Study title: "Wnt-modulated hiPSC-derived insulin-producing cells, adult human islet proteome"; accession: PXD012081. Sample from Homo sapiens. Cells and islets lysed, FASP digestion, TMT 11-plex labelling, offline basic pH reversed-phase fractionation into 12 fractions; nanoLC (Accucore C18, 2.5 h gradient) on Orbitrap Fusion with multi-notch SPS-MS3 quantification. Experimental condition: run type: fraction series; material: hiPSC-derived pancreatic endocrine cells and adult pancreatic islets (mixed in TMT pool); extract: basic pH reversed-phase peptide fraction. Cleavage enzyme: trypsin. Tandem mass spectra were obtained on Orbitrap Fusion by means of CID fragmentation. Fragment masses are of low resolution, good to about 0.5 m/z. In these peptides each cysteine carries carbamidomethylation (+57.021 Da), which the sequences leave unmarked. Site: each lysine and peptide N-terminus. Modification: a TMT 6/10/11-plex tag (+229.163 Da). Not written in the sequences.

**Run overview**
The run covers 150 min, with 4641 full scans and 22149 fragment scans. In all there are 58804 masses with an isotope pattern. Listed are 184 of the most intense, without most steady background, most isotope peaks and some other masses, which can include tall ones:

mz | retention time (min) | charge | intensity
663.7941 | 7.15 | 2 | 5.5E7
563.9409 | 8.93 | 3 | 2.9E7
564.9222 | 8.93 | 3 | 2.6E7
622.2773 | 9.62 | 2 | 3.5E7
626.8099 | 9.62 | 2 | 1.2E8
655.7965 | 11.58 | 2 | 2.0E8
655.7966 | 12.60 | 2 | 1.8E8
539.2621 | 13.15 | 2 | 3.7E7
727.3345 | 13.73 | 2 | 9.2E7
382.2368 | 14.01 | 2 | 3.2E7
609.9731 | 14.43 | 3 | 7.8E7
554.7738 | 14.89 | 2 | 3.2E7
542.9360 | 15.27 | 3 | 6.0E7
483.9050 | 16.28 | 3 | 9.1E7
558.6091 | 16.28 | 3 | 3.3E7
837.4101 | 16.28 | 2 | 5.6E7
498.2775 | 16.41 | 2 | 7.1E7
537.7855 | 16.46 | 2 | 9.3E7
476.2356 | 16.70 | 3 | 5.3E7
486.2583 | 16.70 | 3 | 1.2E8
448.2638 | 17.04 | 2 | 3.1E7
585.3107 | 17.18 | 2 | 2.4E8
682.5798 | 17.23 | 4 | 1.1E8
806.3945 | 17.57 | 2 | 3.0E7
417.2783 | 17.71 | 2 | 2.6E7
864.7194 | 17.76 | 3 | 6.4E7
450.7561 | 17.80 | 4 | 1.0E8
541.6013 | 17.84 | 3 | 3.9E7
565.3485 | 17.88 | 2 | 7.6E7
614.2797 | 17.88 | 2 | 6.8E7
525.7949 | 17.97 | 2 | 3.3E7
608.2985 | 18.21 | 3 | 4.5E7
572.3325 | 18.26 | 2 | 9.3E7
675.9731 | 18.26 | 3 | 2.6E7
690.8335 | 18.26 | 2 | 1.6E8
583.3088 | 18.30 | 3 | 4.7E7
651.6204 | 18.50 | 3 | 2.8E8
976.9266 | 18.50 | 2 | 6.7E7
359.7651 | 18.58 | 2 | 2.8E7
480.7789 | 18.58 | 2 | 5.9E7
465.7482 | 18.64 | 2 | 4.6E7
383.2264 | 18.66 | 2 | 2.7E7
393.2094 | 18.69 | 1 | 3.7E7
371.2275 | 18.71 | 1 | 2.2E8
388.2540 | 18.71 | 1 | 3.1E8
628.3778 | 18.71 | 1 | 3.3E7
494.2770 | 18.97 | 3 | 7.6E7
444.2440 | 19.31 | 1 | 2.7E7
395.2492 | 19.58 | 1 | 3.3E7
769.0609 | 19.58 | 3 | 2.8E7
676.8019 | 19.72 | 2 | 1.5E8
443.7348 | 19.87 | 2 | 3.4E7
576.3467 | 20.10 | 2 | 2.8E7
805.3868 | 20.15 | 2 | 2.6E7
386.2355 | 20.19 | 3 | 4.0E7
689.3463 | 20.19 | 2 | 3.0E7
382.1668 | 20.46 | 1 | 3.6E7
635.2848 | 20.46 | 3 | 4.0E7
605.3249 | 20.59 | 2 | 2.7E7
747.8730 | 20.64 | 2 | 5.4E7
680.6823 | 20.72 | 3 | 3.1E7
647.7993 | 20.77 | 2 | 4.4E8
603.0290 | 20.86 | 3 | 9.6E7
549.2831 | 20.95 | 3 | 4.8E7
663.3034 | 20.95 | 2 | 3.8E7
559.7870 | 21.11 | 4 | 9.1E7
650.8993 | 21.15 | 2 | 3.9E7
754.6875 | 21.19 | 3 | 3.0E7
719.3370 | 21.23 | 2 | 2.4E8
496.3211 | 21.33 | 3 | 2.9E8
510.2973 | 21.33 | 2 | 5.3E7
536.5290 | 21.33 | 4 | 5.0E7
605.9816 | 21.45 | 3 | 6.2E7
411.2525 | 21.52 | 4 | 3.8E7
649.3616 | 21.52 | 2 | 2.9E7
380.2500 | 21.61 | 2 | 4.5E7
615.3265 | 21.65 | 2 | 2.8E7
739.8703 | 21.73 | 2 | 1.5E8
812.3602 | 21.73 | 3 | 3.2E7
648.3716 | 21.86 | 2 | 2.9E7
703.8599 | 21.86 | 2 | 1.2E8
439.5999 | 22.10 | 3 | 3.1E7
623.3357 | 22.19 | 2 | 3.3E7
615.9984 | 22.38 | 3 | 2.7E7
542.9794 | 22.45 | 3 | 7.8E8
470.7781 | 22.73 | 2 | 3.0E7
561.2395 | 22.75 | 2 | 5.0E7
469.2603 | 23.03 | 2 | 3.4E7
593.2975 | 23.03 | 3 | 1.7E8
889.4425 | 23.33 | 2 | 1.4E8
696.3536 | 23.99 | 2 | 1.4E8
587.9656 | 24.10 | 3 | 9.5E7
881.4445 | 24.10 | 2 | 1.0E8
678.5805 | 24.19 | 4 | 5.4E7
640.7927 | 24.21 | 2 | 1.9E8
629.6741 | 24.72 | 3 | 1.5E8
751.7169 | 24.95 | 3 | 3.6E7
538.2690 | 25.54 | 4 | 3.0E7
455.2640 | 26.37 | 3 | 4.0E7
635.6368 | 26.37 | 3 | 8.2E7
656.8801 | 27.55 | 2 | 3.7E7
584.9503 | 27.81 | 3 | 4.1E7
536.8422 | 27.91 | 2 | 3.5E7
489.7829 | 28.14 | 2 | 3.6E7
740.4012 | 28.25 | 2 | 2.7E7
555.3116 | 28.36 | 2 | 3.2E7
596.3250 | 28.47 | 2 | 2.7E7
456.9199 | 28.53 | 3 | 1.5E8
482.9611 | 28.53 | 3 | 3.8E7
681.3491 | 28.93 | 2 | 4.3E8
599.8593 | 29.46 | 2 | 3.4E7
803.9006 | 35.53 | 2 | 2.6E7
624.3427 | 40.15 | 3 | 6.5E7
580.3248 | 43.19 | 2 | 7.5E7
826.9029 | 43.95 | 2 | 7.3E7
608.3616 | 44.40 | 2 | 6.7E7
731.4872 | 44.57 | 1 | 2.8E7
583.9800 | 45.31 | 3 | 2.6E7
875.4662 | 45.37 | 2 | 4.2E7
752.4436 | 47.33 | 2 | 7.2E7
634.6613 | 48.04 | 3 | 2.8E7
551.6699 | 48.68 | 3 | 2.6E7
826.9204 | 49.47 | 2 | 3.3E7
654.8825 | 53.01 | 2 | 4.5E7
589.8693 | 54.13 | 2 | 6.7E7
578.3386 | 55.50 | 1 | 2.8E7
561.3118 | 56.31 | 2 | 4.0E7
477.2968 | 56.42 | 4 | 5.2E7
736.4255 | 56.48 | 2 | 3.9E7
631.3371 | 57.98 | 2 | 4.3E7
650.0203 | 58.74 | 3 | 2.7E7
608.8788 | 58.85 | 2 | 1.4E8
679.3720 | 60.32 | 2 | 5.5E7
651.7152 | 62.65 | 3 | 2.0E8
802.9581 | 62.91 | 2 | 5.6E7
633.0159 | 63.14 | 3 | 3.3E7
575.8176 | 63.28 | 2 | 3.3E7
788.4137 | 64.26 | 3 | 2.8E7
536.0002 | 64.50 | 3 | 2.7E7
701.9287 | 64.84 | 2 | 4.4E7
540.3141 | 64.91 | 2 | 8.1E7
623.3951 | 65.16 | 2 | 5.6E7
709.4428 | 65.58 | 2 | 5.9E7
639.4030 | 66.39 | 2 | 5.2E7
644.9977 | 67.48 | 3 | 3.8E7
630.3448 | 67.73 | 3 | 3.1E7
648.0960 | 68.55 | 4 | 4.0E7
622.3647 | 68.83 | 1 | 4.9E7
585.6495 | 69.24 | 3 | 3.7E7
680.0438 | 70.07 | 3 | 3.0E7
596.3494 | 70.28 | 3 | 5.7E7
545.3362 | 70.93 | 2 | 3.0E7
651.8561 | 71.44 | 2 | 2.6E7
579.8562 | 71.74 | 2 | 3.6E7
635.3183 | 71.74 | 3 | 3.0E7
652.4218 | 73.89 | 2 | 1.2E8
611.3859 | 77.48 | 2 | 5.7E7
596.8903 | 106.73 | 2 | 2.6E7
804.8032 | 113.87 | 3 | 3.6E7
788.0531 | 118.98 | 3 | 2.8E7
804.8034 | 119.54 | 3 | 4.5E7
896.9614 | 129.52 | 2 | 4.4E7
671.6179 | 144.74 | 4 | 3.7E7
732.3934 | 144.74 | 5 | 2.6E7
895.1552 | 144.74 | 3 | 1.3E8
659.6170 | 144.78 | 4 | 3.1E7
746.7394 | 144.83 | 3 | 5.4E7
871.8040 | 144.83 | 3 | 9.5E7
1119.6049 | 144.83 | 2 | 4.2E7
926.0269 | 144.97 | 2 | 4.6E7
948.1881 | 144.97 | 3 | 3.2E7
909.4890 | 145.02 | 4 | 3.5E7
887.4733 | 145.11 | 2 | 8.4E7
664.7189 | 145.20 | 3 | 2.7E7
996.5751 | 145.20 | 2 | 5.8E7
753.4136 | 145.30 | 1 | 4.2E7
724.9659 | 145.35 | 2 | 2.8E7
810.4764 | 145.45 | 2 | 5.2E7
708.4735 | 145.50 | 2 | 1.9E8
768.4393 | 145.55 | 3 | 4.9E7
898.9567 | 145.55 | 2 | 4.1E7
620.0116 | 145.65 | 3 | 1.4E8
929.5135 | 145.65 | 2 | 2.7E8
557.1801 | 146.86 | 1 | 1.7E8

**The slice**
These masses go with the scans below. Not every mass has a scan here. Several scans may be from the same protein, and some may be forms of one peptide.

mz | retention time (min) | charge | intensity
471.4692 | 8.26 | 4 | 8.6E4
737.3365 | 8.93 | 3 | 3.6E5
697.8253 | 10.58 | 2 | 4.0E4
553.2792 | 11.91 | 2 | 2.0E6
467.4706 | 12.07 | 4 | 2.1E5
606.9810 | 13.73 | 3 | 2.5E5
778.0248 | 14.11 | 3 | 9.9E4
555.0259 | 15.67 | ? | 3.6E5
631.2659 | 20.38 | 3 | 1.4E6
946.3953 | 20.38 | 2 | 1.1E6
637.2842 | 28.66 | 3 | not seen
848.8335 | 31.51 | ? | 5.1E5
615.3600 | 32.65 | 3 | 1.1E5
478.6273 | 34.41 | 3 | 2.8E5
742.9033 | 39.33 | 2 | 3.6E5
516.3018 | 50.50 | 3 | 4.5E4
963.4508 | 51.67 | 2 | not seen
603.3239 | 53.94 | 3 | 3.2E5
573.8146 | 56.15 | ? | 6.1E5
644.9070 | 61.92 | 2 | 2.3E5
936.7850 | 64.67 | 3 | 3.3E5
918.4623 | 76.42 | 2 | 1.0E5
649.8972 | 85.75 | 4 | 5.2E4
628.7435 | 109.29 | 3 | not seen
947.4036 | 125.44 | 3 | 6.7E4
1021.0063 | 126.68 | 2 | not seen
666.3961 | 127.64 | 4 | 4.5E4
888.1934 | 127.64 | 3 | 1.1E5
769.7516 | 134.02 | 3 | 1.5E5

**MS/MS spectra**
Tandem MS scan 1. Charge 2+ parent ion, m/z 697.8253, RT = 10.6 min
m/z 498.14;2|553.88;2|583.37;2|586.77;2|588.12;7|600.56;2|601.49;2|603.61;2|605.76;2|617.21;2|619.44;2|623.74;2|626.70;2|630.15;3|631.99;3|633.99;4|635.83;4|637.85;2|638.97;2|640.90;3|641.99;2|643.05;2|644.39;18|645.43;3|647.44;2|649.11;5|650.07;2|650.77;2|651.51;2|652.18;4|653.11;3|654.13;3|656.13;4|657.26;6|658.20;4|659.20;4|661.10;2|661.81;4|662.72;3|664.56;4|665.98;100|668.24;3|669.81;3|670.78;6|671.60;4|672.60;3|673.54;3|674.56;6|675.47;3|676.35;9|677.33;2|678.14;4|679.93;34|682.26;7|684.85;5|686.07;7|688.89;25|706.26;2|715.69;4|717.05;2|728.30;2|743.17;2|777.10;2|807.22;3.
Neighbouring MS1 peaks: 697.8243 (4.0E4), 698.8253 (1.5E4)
Possible peptides:
#1 DQDEM(+15.99)NLER - 85%
#2 other - 15%
Source protein: SH3 and PX domain-containing protein 2B (SH3PXD2B, A1X283)
Annotation: 688.89 (precursor-H2O++)

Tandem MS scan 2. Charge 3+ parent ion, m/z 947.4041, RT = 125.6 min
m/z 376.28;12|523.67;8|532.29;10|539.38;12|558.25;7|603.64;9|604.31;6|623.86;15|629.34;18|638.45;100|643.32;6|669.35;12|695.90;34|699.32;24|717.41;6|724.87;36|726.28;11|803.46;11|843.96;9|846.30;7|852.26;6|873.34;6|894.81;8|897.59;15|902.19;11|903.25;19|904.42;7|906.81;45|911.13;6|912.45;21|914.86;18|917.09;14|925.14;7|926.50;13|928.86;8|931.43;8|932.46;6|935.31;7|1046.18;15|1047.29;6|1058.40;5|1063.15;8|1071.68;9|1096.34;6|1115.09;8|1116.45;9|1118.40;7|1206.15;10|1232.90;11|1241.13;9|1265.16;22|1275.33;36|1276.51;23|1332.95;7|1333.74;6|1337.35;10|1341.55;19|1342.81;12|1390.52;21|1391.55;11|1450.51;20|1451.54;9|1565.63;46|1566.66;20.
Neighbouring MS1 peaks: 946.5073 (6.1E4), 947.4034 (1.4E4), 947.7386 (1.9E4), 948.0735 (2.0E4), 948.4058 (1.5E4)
Possible peptides:
#1 YSYCNECMLDPDCGFCYK - 99%
Source protein: Proton myo-inositol cotransporter (SLC2A13, Q96QE2)
Annotation: 638.45 (y8++), 1565.63 (b10+), 1275.33 (y8+), 695.90 (y9++), 699.32 (y3+), 1276.51 (y8+ iso1), 1390.52 (y9+), 1450.51 (b9+), 1566.66 (b10+ iso1), 903.25 (y5+), 1046.18 (b6+), 376.28 (y1+), 539.38 (y2+), 669.35 (b8++), 803.46 (b4+), 1391.55 (y9+ iso1), 726.28 (b9++), 1232.90 (b17++), 532.29 (y6++), 1337.35 (b8+), 1451.54 (b9+ iso1), 1071.68 (b15++), 846.30 (y4+), 904.42 (y5+ iso1), 1047.29 (b6+ iso1), 643.32 (b3+)

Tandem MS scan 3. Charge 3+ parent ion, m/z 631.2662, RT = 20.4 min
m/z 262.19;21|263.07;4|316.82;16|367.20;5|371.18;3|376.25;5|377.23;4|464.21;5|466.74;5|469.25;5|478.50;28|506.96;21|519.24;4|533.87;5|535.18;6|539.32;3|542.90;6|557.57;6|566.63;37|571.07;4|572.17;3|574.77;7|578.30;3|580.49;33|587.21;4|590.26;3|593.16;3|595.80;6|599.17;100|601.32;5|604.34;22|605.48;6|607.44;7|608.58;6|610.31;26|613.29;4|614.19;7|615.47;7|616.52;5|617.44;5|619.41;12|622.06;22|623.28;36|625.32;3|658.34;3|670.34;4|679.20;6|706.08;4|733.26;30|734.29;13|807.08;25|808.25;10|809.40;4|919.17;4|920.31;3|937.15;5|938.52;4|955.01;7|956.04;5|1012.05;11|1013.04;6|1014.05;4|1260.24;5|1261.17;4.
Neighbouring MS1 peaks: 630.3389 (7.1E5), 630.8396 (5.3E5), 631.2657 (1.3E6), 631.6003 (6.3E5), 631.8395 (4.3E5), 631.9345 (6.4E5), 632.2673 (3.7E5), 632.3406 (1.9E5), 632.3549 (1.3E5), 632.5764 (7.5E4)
Possible peptides:
#1 CECEM(+15.99)GFTPASDSR - 99%
Source protein: Fibrillin-2 (FBN2, P35556)
Annotation: 580.49 (b7++), 733.26 (y7+), 478.50 (b5++), 807.08 (b12-H2O++), 506.96 (b6++), 262.19 (y2+), 316.82 (y6++), 734.29 (y7+ iso1), 1012.05 (b6+), 614.19 (y6-H2O+), 607.44 (y11++), 542.90 (y10++), 535.18 (y5+), 1013.04 (b6+ iso1), 469.25 (y9++), 367.20 (y7++), 464.21 (y4+), 519.24 (b2+)

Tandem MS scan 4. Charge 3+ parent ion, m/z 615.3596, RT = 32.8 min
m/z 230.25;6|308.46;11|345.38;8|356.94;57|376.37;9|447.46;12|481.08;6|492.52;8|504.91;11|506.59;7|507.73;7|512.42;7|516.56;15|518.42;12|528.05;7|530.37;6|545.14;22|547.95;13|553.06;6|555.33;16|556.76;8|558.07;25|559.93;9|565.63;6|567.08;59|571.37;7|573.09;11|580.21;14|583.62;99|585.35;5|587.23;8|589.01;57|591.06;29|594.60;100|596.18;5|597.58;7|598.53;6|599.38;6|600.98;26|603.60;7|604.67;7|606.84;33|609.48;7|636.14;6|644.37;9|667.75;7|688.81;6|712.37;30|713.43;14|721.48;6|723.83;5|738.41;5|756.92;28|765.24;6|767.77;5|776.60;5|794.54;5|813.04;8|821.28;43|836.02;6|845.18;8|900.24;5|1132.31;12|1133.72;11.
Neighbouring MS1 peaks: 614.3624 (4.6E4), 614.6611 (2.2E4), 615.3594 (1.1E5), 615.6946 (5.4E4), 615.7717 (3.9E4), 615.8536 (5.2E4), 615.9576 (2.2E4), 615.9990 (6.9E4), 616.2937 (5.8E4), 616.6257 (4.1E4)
Possible peptides:
#1 SRTDSLAATPPAAK - 99%
Source protein: Insulin receptor substrate 2 (IRS2, Q9Y4H2)
Annotation: 567.08 (b9++), 356.94 (y5++), 712.37 (y5+), 558.07 (b9-H2O++), 516.56 (b8++), 713.43 (y5+ iso1), 447.46 (y2+), 518.42 (y3+), 308.46 (y4++), 376.37 (y1+), 345.38 (b4++), 609.48 (precursor-H2O+++), 636.14 (y11++), 776.60 (b5+)

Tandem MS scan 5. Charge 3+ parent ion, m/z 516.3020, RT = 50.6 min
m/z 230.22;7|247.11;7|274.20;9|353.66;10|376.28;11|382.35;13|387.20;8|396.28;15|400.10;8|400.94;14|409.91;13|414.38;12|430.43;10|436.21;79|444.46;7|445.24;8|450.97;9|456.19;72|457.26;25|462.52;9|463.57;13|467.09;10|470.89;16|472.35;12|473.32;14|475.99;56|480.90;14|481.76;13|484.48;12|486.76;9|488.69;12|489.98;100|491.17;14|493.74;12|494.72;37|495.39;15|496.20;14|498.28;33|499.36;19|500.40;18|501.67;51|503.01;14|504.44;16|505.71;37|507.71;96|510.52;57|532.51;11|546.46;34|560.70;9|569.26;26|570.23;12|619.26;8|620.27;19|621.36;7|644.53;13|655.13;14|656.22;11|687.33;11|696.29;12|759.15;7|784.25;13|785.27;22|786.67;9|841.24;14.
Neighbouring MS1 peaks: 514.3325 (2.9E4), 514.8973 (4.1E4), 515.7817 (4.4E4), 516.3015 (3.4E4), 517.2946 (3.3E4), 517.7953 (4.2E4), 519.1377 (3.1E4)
Possible peptides:
#1 VTPQEGHLPALR - 98%
Source protein: Retrotransposon-like protein 1 (RTL1, A6NKG5)
Annotation: 489.98 (b7++), 456.19 (y4+), 510.52 (precursor-H2O+++), 546.46 (b8++), 569.26 (y5+), 457.26 (y4+ iso1), 382.35 (y7++), 570.23 (y5+ iso1), 353.66 (y6++), 430.43 (b2+)

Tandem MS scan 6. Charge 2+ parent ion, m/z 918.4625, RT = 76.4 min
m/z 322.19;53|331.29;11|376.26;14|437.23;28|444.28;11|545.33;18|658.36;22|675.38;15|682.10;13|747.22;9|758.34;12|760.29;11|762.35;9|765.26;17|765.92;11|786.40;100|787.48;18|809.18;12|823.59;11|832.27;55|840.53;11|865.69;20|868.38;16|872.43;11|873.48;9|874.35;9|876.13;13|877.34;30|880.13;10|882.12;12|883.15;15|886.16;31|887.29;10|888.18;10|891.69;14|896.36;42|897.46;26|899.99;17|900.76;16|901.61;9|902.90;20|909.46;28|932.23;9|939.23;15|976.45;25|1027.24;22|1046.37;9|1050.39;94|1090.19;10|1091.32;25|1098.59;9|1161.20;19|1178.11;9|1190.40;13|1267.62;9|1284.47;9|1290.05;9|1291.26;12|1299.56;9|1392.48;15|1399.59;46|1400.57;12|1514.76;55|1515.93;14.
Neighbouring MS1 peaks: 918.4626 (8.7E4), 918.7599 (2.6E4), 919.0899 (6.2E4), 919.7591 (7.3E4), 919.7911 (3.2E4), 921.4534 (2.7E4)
Possible peptides:
#1 TITLQPGSPCN(+0.98)DFR - 99%
Source protein: Disintegrin and metalloproteinase domain-containing protein 10 (ADAM10, O14672)
Annotation: 786.40 (b5+), 1050.39 (y9+), 1514.76 (b12+), 322.19 (y2+), 1399.59 (b11+), 896.36 (y7+), 437.23 (y3+), 909.46 (precursor-H2O++), 897.46 (y7+ iso1), 658.36 (b4+), 545.33 (b3+), 787.48 (b5+ iso1), 1392.48 (y12+), 1515.93 (b12+ iso1), 809.18 (y6+), 1400.57 (b11+ iso1), 331.29 (b1+), 444.28 (b2+), 1267.62 (b10-NH3+)

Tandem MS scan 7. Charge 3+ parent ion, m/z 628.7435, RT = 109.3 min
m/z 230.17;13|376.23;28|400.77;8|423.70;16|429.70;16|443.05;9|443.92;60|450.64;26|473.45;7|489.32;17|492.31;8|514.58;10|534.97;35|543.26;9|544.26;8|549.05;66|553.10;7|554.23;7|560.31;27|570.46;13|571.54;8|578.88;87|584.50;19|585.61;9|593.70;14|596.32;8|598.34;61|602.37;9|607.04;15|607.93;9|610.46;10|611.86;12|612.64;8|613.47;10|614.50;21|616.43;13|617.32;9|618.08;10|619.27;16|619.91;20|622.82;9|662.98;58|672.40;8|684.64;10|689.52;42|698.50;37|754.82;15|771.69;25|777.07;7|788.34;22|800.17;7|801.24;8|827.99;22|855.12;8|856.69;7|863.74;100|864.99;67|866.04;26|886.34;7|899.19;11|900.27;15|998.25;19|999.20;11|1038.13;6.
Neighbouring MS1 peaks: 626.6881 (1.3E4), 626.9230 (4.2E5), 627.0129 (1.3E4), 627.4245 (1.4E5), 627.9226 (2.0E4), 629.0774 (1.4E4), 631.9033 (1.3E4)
Possible peptides:
#1 LGKEPLVEALK - 99%
Source protein: Testis-expressed protein 2 (TEX2, Q8IWB9)
Annotation: 549.05 (b6++), 598.34 (b7++), 443.92 (b4++), 662.98 (b8++), 689.52 (y4+), 698.50 (b9++), 376.23 (y1+), 560.31 (y3+), 771.69 (y10++), 788.34 (y5+), 489.32 (y2+), 754.82 (b10++), 622.82 (precursor-H2O+++), 543.26 (y3-NH3+), 492.31 (b5++), 672.40 (y4-NH3+), 886.34 (b4+)

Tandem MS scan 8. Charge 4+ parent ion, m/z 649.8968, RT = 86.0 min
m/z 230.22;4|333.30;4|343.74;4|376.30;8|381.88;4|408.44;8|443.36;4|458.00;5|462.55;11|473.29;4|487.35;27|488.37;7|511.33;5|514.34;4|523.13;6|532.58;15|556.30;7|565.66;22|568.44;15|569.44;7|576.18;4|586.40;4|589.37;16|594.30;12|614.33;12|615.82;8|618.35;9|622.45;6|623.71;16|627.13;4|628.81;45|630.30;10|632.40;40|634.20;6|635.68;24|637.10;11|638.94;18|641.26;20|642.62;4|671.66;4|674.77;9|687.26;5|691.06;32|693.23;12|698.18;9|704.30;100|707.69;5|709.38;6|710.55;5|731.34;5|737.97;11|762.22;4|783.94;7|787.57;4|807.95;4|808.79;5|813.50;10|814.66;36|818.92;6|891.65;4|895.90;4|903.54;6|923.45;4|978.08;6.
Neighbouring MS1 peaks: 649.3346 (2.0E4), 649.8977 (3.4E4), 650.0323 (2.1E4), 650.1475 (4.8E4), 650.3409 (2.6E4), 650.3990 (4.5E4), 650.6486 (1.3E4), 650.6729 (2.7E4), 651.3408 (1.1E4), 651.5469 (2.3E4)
Possible peptides:
#1 KVEVIKPLVAETDTPNR - 85%
#2 other - 15%
Source protein: 3-hydroxy-3-methylglutaryl-coenzyme A reductase (HMGCR, P04035)
Annotation: 704.30 (b13+++), 632.40 (b11+++), 487.35 (y4+), 565.66 (b9+++), 532.58 (b8+++), 693.23 (b6++), 737.97 (b14+++), 488.37 (y4+ iso1), 903.54 (y8+), 891.65 (y14++), 787.57 (a3+)

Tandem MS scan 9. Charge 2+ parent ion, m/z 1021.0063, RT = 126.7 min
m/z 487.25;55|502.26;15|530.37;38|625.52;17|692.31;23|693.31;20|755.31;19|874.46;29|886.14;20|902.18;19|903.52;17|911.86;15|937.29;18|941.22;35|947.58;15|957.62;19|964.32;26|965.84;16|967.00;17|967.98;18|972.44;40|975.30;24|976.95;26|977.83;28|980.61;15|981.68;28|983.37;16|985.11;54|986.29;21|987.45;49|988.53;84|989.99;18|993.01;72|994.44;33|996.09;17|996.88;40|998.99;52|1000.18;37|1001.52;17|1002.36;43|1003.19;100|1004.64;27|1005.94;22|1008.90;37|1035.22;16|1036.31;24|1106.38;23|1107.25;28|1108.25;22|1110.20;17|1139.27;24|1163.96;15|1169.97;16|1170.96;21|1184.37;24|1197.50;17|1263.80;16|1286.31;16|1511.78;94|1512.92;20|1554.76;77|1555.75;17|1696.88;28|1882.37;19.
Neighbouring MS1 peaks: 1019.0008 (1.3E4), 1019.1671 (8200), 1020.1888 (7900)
Possible peptides:
#1 DGQPGAFTCYLDAGLAR - 80%
#2 other - 20%
Source protein: Large ribosomal subunit protein uL18 (RPL5, P46777), if the peptide is right
Annotation: 1511.78 (y14+), 1554.76 (b12+), 487.25 (y5+), 530.37 (b3+), 874.46 (a7+), 1696.88 (y16+), 1512.92 (y14+ iso1), 755.31 (b6+), 1555.75 (b12+ iso1), 502.26 (a3+)

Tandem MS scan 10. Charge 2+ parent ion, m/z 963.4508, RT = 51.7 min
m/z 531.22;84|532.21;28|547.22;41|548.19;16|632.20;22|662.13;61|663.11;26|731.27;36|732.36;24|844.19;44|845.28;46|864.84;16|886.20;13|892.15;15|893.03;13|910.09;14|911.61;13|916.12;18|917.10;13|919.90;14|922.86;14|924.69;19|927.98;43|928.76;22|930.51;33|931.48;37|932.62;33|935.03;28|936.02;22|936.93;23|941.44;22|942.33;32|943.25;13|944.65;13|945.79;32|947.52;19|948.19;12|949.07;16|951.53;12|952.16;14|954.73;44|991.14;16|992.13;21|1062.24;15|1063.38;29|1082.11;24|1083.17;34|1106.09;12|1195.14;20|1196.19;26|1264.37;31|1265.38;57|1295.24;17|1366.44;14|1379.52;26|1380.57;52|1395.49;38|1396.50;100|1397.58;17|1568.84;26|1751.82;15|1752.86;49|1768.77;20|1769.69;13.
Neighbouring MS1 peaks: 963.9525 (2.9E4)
Possible peptides:
#1 EGDTVIFASDDEQDR - 99%
Source protein: Calcium-dependent secretion activator 1 (CADPS, Q9ULU8) (or a close relative)
Annotation: 531.22 (b3+), 662.13 (y5+), 954.73 (precursor-H2O++), 844.19 (b6+), 547.22 (y4+), 1395.49 (y12+), 731.27 (b5+), 1264.37 (b10+), 935.03 (y8+), 532.21 (b3+ iso1), 1379.52 (b11+), 663.11 (y5+ iso1), 1082.11 (y9+), 632.20 (b4+), 548.19 (y4+ iso1), 1751.82 (b14+)

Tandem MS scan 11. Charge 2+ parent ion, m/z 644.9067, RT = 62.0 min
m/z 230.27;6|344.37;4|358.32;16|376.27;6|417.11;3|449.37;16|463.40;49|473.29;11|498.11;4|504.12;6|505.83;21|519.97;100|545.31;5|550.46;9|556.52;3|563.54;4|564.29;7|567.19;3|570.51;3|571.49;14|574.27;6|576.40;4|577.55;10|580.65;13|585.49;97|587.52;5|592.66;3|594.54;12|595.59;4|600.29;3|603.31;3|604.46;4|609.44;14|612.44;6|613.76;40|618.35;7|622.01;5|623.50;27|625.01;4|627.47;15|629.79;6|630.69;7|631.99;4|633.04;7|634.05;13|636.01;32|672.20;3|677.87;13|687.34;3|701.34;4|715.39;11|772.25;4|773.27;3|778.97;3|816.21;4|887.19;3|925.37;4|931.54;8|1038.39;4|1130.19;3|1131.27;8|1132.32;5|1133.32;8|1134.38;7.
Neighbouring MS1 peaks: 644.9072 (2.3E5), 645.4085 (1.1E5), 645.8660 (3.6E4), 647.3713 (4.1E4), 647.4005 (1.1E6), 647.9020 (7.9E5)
Possible peptides: no confident match

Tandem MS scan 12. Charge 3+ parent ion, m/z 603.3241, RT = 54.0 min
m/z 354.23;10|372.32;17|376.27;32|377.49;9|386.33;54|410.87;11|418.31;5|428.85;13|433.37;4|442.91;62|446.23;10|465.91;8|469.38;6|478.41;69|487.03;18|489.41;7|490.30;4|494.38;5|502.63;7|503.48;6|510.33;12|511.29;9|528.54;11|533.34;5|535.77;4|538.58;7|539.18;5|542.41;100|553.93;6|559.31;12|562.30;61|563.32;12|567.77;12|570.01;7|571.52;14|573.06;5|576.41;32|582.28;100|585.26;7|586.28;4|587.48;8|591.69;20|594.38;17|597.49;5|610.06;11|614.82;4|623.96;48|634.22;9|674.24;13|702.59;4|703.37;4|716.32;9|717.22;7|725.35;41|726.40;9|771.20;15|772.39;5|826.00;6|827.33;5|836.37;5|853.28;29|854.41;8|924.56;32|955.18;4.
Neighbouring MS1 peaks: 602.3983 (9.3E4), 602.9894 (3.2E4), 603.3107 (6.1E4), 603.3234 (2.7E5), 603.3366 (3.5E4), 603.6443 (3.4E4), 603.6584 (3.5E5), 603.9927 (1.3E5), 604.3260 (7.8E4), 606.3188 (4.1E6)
Possible peptides:
#1 AM(+15.99)GEHLAQYWK - 99%
Source protein: ATPase MORC2 (MORC2, Q9Y6X9)
Annotation: 542.41 (b8++), 478.41 (b7++), 442.91 (b6++), 562.30 (y2+), 386.33 (b5++), 623.96 (b9++), 725.35 (y3+), 924.56 (y5+), 376.27 (y1+), 853.28 (y4+), 771.20 (b5+), 563.32 (y2+ iso1), 634.22 (b4+), 726.40 (y3+ iso1), 854.41 (y4+ iso1), 836.37 (y4-NH3+), 772.39 (b5+ iso1)

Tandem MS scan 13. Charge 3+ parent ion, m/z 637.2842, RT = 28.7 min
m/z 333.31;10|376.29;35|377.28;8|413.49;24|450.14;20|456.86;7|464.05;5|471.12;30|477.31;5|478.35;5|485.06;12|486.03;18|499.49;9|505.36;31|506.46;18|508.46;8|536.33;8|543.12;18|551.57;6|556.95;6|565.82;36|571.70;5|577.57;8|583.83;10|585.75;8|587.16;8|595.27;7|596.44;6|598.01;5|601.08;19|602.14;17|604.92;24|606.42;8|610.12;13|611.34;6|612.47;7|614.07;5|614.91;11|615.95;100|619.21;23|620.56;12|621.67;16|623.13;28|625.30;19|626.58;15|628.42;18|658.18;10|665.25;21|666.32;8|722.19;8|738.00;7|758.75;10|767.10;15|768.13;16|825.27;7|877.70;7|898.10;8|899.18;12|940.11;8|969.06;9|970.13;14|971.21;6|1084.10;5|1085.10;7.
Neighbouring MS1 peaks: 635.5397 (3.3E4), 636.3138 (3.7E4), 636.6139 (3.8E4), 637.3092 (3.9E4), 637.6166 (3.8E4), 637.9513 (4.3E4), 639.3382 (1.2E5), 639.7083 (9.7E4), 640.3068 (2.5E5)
Possible peptides: not identified

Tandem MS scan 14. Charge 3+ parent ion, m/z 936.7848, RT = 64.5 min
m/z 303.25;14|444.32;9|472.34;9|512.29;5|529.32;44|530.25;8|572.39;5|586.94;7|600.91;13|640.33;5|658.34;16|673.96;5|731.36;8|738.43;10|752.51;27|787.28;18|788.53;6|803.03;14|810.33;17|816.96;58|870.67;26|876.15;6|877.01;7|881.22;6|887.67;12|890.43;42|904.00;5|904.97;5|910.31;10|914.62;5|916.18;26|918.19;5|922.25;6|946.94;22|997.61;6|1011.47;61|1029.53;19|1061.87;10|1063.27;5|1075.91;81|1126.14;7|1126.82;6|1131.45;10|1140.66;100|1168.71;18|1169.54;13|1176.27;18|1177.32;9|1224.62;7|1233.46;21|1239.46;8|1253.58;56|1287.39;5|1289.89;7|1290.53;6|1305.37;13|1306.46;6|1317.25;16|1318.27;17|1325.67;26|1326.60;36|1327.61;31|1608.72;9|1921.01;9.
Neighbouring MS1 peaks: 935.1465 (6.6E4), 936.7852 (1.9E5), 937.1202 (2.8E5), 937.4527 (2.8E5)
Possible peptides:
#1 LESTARPSESSEEFLEEEPEQR - 99%
Source protein: Soluble lamin-associated protein of 75 kDa (FAM169A, Q9Y6X4)
Annotation: 1140.66 (b18++), 1075.91 (b17++), 1011.47 (b16++), 816.96 (b13++), 1253.58 (b20++), 529.32 (y4+), 890.43 (b14++), 752.51 (b12++ or y12-H2O++), 946.94 (b15++), 1233.46 (y21++), 1029.53 (y8+), 787.28 (y6+), 658.34 (y5+), 303.25 (y2+), 600.91 (b9++), 887.67 (b6+), 472.34 (b2+), 1608.72 (y13+), 444.32 (a2+ or b6++), 530.25 (y4+ iso1), 731.36 (b5+), 1224.62 (y21-H2O++), 512.29 (y4-NH3+), 904.00 (y15-H2O++), 640.33 (y5-H2O+)

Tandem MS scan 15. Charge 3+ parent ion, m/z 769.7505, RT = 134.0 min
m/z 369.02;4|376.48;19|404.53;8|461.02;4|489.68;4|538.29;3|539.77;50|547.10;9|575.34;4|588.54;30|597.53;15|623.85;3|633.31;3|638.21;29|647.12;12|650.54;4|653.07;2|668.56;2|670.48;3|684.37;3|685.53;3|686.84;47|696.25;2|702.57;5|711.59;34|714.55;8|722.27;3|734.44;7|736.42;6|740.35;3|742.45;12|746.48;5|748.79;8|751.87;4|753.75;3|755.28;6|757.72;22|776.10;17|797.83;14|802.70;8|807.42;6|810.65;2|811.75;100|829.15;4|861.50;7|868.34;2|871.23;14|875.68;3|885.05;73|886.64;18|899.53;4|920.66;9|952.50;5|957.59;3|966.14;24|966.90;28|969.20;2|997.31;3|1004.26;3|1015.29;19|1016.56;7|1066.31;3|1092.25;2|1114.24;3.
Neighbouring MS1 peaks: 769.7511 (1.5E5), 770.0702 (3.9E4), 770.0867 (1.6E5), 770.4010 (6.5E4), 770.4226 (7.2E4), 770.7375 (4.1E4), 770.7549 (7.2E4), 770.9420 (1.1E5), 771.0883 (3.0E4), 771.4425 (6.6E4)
Possible peptides:
#1 NHGVVALGDTVEEAFYK - 99%
Source protein: Beta-adducin (ADD2, P35612)
Annotation: 811.75 (b14++), 885.05 (b15++), 539.77 (y2+), 686.84 (y3+), 711.59 (b12++), 588.54 (b10-H2O++), 638.21 (b11-H2O++), 966.90 (b16++), 757.72 (y4+), 376.48 (y1+), 886.64 (y5+), 776.10 (b13++), 597.53 (b10++), 647.12 (b11++), 547.10 (b9++), 920.66 (b7+), 802.70 (b14-H2O++), 404.53 (b6++), 489.68 (b8++), 668.56 (y3-H2O+)

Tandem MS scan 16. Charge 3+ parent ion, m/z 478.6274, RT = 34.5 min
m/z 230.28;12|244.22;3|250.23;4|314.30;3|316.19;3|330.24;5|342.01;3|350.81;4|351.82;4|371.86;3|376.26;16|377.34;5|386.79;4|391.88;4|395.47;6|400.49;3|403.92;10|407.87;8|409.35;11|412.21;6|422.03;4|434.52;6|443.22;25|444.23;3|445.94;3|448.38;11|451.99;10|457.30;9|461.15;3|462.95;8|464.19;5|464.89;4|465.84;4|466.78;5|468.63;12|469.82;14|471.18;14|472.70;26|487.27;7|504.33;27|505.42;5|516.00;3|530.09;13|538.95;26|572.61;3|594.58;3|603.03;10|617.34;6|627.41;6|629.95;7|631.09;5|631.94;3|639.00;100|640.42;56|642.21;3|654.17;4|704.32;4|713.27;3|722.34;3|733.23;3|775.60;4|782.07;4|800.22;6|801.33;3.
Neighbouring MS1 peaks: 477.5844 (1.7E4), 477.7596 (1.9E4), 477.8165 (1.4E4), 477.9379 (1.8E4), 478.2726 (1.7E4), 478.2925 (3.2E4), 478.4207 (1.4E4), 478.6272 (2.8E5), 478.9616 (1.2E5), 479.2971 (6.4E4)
Possible peptides:
#1 LRCASIQK - 99%
Source protein: Albumin (ALB, P02769, Bos taurus), a common contaminant
Annotation: 504.33 (y2+), 472.70 (precursor-H2O+++), 376.26 (y1+), 530.09 (b7++), 468.63 (y6++), 409.35 (b5++), 617.34 (y3+), 505.42 (y2+ iso1), 377.34 (y1+ iso1), 775.60 (y5+)

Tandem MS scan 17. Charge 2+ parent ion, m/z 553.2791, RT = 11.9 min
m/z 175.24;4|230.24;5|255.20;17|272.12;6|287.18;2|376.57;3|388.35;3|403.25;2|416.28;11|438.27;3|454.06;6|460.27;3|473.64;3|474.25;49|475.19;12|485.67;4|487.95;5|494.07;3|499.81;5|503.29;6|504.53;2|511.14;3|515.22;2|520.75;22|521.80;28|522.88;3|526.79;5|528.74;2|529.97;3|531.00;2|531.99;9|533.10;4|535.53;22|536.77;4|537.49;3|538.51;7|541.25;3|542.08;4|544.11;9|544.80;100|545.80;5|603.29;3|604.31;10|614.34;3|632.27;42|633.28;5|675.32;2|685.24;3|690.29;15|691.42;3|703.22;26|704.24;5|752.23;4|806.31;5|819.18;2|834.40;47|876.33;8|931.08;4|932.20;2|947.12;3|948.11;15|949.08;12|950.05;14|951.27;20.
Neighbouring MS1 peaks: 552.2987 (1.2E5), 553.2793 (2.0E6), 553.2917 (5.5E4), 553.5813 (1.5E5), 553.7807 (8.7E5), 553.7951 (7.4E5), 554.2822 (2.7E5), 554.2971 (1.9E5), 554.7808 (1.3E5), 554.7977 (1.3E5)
Possible peptides:
#1 GESEAMPR - 99%
Source protein: V-set and immunoglobulin domain-containing protein 1 (VSIG1, Q86XK7)
Annotation: 474.25 (y4+), 834.40 (b6+), 632.27 (b4+), 703.22 (b5+), 255.20 (y2-NH3+), 690.29 (y6+), 416.28 (b2+), 604.31 (a4+), 544.11 (precursor-H2O++), 503.29 (b3+), 272.12 (y2+), 633.28 (b4+ iso1), 704.24 (b5+ iso1), 175.24 (y1+), 614.34 (b4-H2O+), 685.24 (b5-H2O+), 691.42 (y6+ iso1), 603.29 (y5+), 403.25 (y3+), 287.18 (b1+), 675.32 (a5+)

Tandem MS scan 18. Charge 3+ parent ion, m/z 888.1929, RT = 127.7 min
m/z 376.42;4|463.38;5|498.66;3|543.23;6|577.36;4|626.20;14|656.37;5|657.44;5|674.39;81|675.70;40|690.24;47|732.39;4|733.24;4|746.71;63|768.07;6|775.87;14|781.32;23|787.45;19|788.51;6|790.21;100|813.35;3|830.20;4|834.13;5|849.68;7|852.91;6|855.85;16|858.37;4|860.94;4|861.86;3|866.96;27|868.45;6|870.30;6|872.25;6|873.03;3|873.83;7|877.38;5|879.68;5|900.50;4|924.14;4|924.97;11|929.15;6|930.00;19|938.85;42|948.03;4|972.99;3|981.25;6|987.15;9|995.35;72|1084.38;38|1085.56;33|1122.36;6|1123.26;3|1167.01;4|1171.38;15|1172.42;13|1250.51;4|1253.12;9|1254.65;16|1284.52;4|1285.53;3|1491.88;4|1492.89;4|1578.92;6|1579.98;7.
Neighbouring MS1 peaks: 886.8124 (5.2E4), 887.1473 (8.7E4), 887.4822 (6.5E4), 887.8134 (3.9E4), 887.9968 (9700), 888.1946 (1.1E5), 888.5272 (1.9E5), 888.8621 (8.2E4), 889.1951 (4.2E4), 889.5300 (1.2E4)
Possible peptides:
#1 TASRPAPLVQQLSPSLLPNSK - 99%
Source protein: ATPase MORC2 (MORC2, Q9Y6X9)
Annotation: 790.21 (b13++), 674.39 (y4+), 995.35 (b17++), 746.71 (b12++), 690.24 (b11++), 938.85 (b16++), 1084.38 (y8+), 1085.56 (y8+ iso1), 781.32 (b13-NH3++ or b13-H2O++), 787.45 (y5+), 930.00 (b16-NH3++ or b16-H2O++), 1171.38 (y9+), 626.20 (b10++), 1172.42 (y9+ iso1), 987.15 (y7+), 788.51 (y5+ iso1), 1122.36 (b9+), 1284.52 (y10+), 900.50 (y6+), 1250.51 (b10+), 1123.26 (b9+ iso1), 1285.53 (y10+ iso1), 813.35 (b6+)

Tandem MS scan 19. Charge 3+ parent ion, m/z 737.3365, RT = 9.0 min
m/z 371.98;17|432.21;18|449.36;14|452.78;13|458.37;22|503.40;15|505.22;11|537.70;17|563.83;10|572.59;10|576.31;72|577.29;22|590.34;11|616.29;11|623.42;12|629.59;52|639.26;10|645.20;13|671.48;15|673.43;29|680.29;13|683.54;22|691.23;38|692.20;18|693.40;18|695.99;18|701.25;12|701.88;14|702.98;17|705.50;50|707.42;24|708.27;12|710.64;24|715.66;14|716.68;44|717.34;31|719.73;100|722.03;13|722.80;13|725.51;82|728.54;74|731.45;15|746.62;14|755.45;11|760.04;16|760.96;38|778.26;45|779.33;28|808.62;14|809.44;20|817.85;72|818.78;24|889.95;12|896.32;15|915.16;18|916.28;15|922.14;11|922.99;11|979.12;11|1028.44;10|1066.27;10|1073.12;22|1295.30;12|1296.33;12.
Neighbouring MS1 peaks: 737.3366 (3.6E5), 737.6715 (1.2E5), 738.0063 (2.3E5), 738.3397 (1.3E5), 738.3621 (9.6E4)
Possible peptides:
#1 SDASCTAGSAGTHSN(+0.98)GVSTGR - 98%
Source protein: P2X purinoceptor 4 (P2RX4, Q99571)
Annotation: 576.31 (y6+), 817.85 (b15++), 778.26 (y8+), 716.68 (b13++), 691.23 (y7+), 779.33 (y8+ iso1), 458.37 (y9++), 577.29 (y6+ iso1), 915.16 (y9+), 432.21 (b2+), 692.20 (y7+ iso1), 537.70 (y11++), 680.29 (y15++), 645.20 (y14++), 889.95 (y19++), 1295.30 (b12+), 1296.33 (b12+ iso1), 590.34 (b4+), 616.29 (y13++), 922.14 (b7+), 1066.27 (b9+), 572.59 (y12++)

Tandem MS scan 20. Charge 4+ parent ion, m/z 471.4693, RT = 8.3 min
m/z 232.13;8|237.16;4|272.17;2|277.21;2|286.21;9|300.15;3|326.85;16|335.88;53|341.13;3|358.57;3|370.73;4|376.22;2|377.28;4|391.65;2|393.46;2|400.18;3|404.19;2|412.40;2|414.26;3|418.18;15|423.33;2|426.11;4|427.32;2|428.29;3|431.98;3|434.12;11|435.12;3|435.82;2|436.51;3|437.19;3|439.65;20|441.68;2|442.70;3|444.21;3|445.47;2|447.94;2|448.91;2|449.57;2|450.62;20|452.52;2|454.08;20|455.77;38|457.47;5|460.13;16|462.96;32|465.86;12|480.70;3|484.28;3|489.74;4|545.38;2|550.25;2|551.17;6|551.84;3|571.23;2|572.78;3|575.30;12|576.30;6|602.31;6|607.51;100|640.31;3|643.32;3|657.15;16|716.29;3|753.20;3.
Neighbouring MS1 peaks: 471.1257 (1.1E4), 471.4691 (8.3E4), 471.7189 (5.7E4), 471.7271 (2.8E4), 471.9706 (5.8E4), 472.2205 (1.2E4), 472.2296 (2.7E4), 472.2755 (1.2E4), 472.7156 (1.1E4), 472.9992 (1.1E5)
Possible peptides:
#1 SRAEM(+15.99)YDDVHSDGR - 90%
Source protein: SURP and G-patch domain-containing protein 2 (SUGP2, Q8IX01)
Annotation: 607.51 (b8++), 335.88 (y6++), 450.62 (y8++), 657.15 (b9++), 434.12 (y4+), 286.21 (y5++), 232.13 (y2+), 435.12 (y4+ iso1), 571.23 (y5+)

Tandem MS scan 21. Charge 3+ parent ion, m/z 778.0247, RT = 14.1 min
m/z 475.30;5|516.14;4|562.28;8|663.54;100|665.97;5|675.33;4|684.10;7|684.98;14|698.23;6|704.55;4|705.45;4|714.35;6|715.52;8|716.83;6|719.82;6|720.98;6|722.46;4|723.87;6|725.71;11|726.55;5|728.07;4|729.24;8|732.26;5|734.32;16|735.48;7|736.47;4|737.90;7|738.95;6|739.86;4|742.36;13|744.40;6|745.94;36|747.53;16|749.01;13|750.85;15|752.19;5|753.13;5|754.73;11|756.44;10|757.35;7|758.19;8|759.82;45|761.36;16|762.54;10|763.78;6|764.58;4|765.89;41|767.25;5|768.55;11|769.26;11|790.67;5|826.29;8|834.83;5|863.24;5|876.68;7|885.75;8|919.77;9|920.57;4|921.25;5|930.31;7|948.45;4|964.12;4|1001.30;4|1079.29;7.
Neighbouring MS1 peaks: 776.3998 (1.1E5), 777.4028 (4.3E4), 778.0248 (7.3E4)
Possible peptides:
#1 QMESSEGSSNTTEATSGSGVR with an M+1 precursor - 90%
Source protein: Retrotransposon-like protein 1 (RTL1, A6NKG5)
Annotation: 663.54 (y7+), 761.36 (y16-H2O++), 734.32 (y8+), 725.71 (b12-H2O++), 562.28 (y6+), 735.48 (y8+ iso1), 475.30 (y5+)

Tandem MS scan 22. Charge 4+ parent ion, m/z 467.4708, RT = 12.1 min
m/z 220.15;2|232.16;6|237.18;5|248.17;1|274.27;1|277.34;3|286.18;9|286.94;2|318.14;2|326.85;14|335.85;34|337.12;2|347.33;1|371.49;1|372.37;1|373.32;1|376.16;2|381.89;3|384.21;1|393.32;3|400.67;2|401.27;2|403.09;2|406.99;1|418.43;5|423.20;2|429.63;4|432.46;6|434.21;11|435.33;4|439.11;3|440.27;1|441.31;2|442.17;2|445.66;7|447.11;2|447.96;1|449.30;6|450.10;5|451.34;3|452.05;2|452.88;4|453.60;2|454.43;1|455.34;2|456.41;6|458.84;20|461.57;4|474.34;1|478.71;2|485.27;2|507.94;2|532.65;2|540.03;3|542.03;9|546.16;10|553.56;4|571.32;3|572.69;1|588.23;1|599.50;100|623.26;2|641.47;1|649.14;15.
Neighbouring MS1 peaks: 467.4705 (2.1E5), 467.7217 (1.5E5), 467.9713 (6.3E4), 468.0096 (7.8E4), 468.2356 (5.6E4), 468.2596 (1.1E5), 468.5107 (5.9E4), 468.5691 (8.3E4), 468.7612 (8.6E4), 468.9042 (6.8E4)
Relative to scan 20, this peptide measures about 15.99 Da lighter. Recurring here: scan 20's y2+, y4+, y5+, y5++ and y6++. Moved by the same mass, divided by the ion's charge: scan 20's b8++ to 599.50, b9++ to 649.14.
Possible peptides:
#1 SRAEMYDDVHSDGR - 99%
Source protein: SURP and G-patch domain-containing protein 2 (SUGP2, Q8IX01)
Annotation: 599.50 (b8++), 335.85 (y6++), 649.14 (b9++), 434.21 (y4+), 546.16 (b12+++), 286.18 (y5++), 542.03 (b7++), 232.16 (y2+), 435.33 (y4+ iso1), 571.32 (y5+), 455.34 (b2-H2O+)

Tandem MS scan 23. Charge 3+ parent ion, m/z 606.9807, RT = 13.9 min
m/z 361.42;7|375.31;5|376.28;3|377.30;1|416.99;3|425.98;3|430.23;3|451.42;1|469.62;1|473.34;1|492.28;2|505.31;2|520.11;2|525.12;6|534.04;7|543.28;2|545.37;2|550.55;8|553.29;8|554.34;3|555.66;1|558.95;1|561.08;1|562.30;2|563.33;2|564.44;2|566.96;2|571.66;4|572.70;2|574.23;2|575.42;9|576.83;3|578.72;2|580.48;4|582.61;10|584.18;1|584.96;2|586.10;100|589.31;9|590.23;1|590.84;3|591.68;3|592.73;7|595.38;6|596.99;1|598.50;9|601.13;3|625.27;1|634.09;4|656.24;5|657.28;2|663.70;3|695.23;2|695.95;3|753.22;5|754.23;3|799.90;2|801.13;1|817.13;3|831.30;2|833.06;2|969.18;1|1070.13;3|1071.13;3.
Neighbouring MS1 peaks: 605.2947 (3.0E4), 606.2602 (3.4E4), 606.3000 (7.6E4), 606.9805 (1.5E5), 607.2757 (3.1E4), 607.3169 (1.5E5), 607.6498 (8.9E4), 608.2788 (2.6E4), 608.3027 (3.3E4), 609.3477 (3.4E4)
Possible peptides:
#1 AEPEPM(+15.99)REEEK - 90%
Source protein: SURP and G-patch domain-containing protein 2 (SUGP2, Q8IX01)
Annotation: 582.61 (y7++), 753.22 (b5+), 656.24 (b4+), 754.23 (b5+ iso1), 430.23 (b2+), 695.23 (y9++), 657.28 (b4+ iso1)

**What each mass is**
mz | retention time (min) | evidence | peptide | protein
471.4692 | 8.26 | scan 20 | SRAEM(+15.99)YDDVHSDGR | SUGP2
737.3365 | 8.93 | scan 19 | SDASCTAGSAGTHSN(+0.98)GVSTGR | P2RX4
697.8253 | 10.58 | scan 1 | DQDEM(+15.99)NLER | SH3PXD2B
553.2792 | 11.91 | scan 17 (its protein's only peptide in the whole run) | GESEAMPR | VSIG1 (rests on one peptide)
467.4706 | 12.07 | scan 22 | SRAEMYDDVHSDGR | SUGP2
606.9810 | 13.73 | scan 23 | AEPEPM(+15.99)REEEK | SUGP2
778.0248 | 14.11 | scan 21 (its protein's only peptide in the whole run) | QMESSEGSSNTTEATSGSGVR with an M+1 precursor | RTL1 (rests on one peptide)
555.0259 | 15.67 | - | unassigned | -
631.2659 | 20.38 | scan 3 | CECEM(+15.99)GFTPASDSR | FBN2
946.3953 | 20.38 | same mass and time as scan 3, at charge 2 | CECEM(+15.99)GFTPASDSR | FBN2
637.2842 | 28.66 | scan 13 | unassigned | -
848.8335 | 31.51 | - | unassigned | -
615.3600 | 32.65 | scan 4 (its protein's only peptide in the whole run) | SRTDSLAATPPAAK | IRS2 (rests on one peptide)
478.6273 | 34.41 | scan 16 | LRCASIQK | ALB of Bos taurus, a contaminant
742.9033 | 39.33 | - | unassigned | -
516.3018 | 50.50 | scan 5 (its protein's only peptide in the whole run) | VTPQEGHLPALR | RTL1 (rests on one peptide)
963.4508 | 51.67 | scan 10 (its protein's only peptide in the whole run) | EGDTVIFASDDEQDR | CADPS (or a close relative) (rests on one peptide)
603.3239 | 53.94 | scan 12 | AM(+15.99)GEHLAQYWK | MORC2
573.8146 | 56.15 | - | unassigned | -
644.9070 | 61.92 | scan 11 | unassigned | -
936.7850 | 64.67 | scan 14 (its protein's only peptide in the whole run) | LESTARPSESSEEFLEEEPEQR | FAM169A (rests on one peptide)
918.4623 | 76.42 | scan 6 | TITLQPGSPCN(+0.98)DFR | ADAM10
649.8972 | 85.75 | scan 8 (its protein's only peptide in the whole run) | KVEVIKPLVAETDTPNR | HMGCR (rests on one peptide)
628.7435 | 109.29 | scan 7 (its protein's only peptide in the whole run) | LGKEPLVEALK | TEX2 (rests on one peptide)
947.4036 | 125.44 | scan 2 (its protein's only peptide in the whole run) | YSYCNECMLDPDCGFCYK | SLC2A13 (rests on one peptide)
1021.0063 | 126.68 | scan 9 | DGQPGAFTCYLDAGLAR (uncertain) | RPL5, if the peptide is right
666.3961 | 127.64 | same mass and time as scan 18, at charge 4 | TASRPAPLVQQLSPSLLPNSK | MORC2
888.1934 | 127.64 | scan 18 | TASRPAPLVQQLSPSLLPNSK | MORC2
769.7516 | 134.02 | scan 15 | NHGVVALGDTVEEAFYK | ADD2

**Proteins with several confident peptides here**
- Scans 5 and 21: 2 peptides of Retrotransposon-like protein 1 (RTL1, A6NKG5). These scans cover residues 22-42 and 1204-1215 of its 1358 residues.
- Scans 12 and 18: 2 peptides of ATPase MORC2 (MORC2, Q9Y6X9). These scans cover residues 442-452 and 684-704 of its 1032 residues.
- Scans 20, 22 and 23: 2 peptides of SURP and G-patch domain-containing protein 2 (SUGP2, Q8IX01). These scans cover residues 49-62 and 547-557 of its 1082 residues.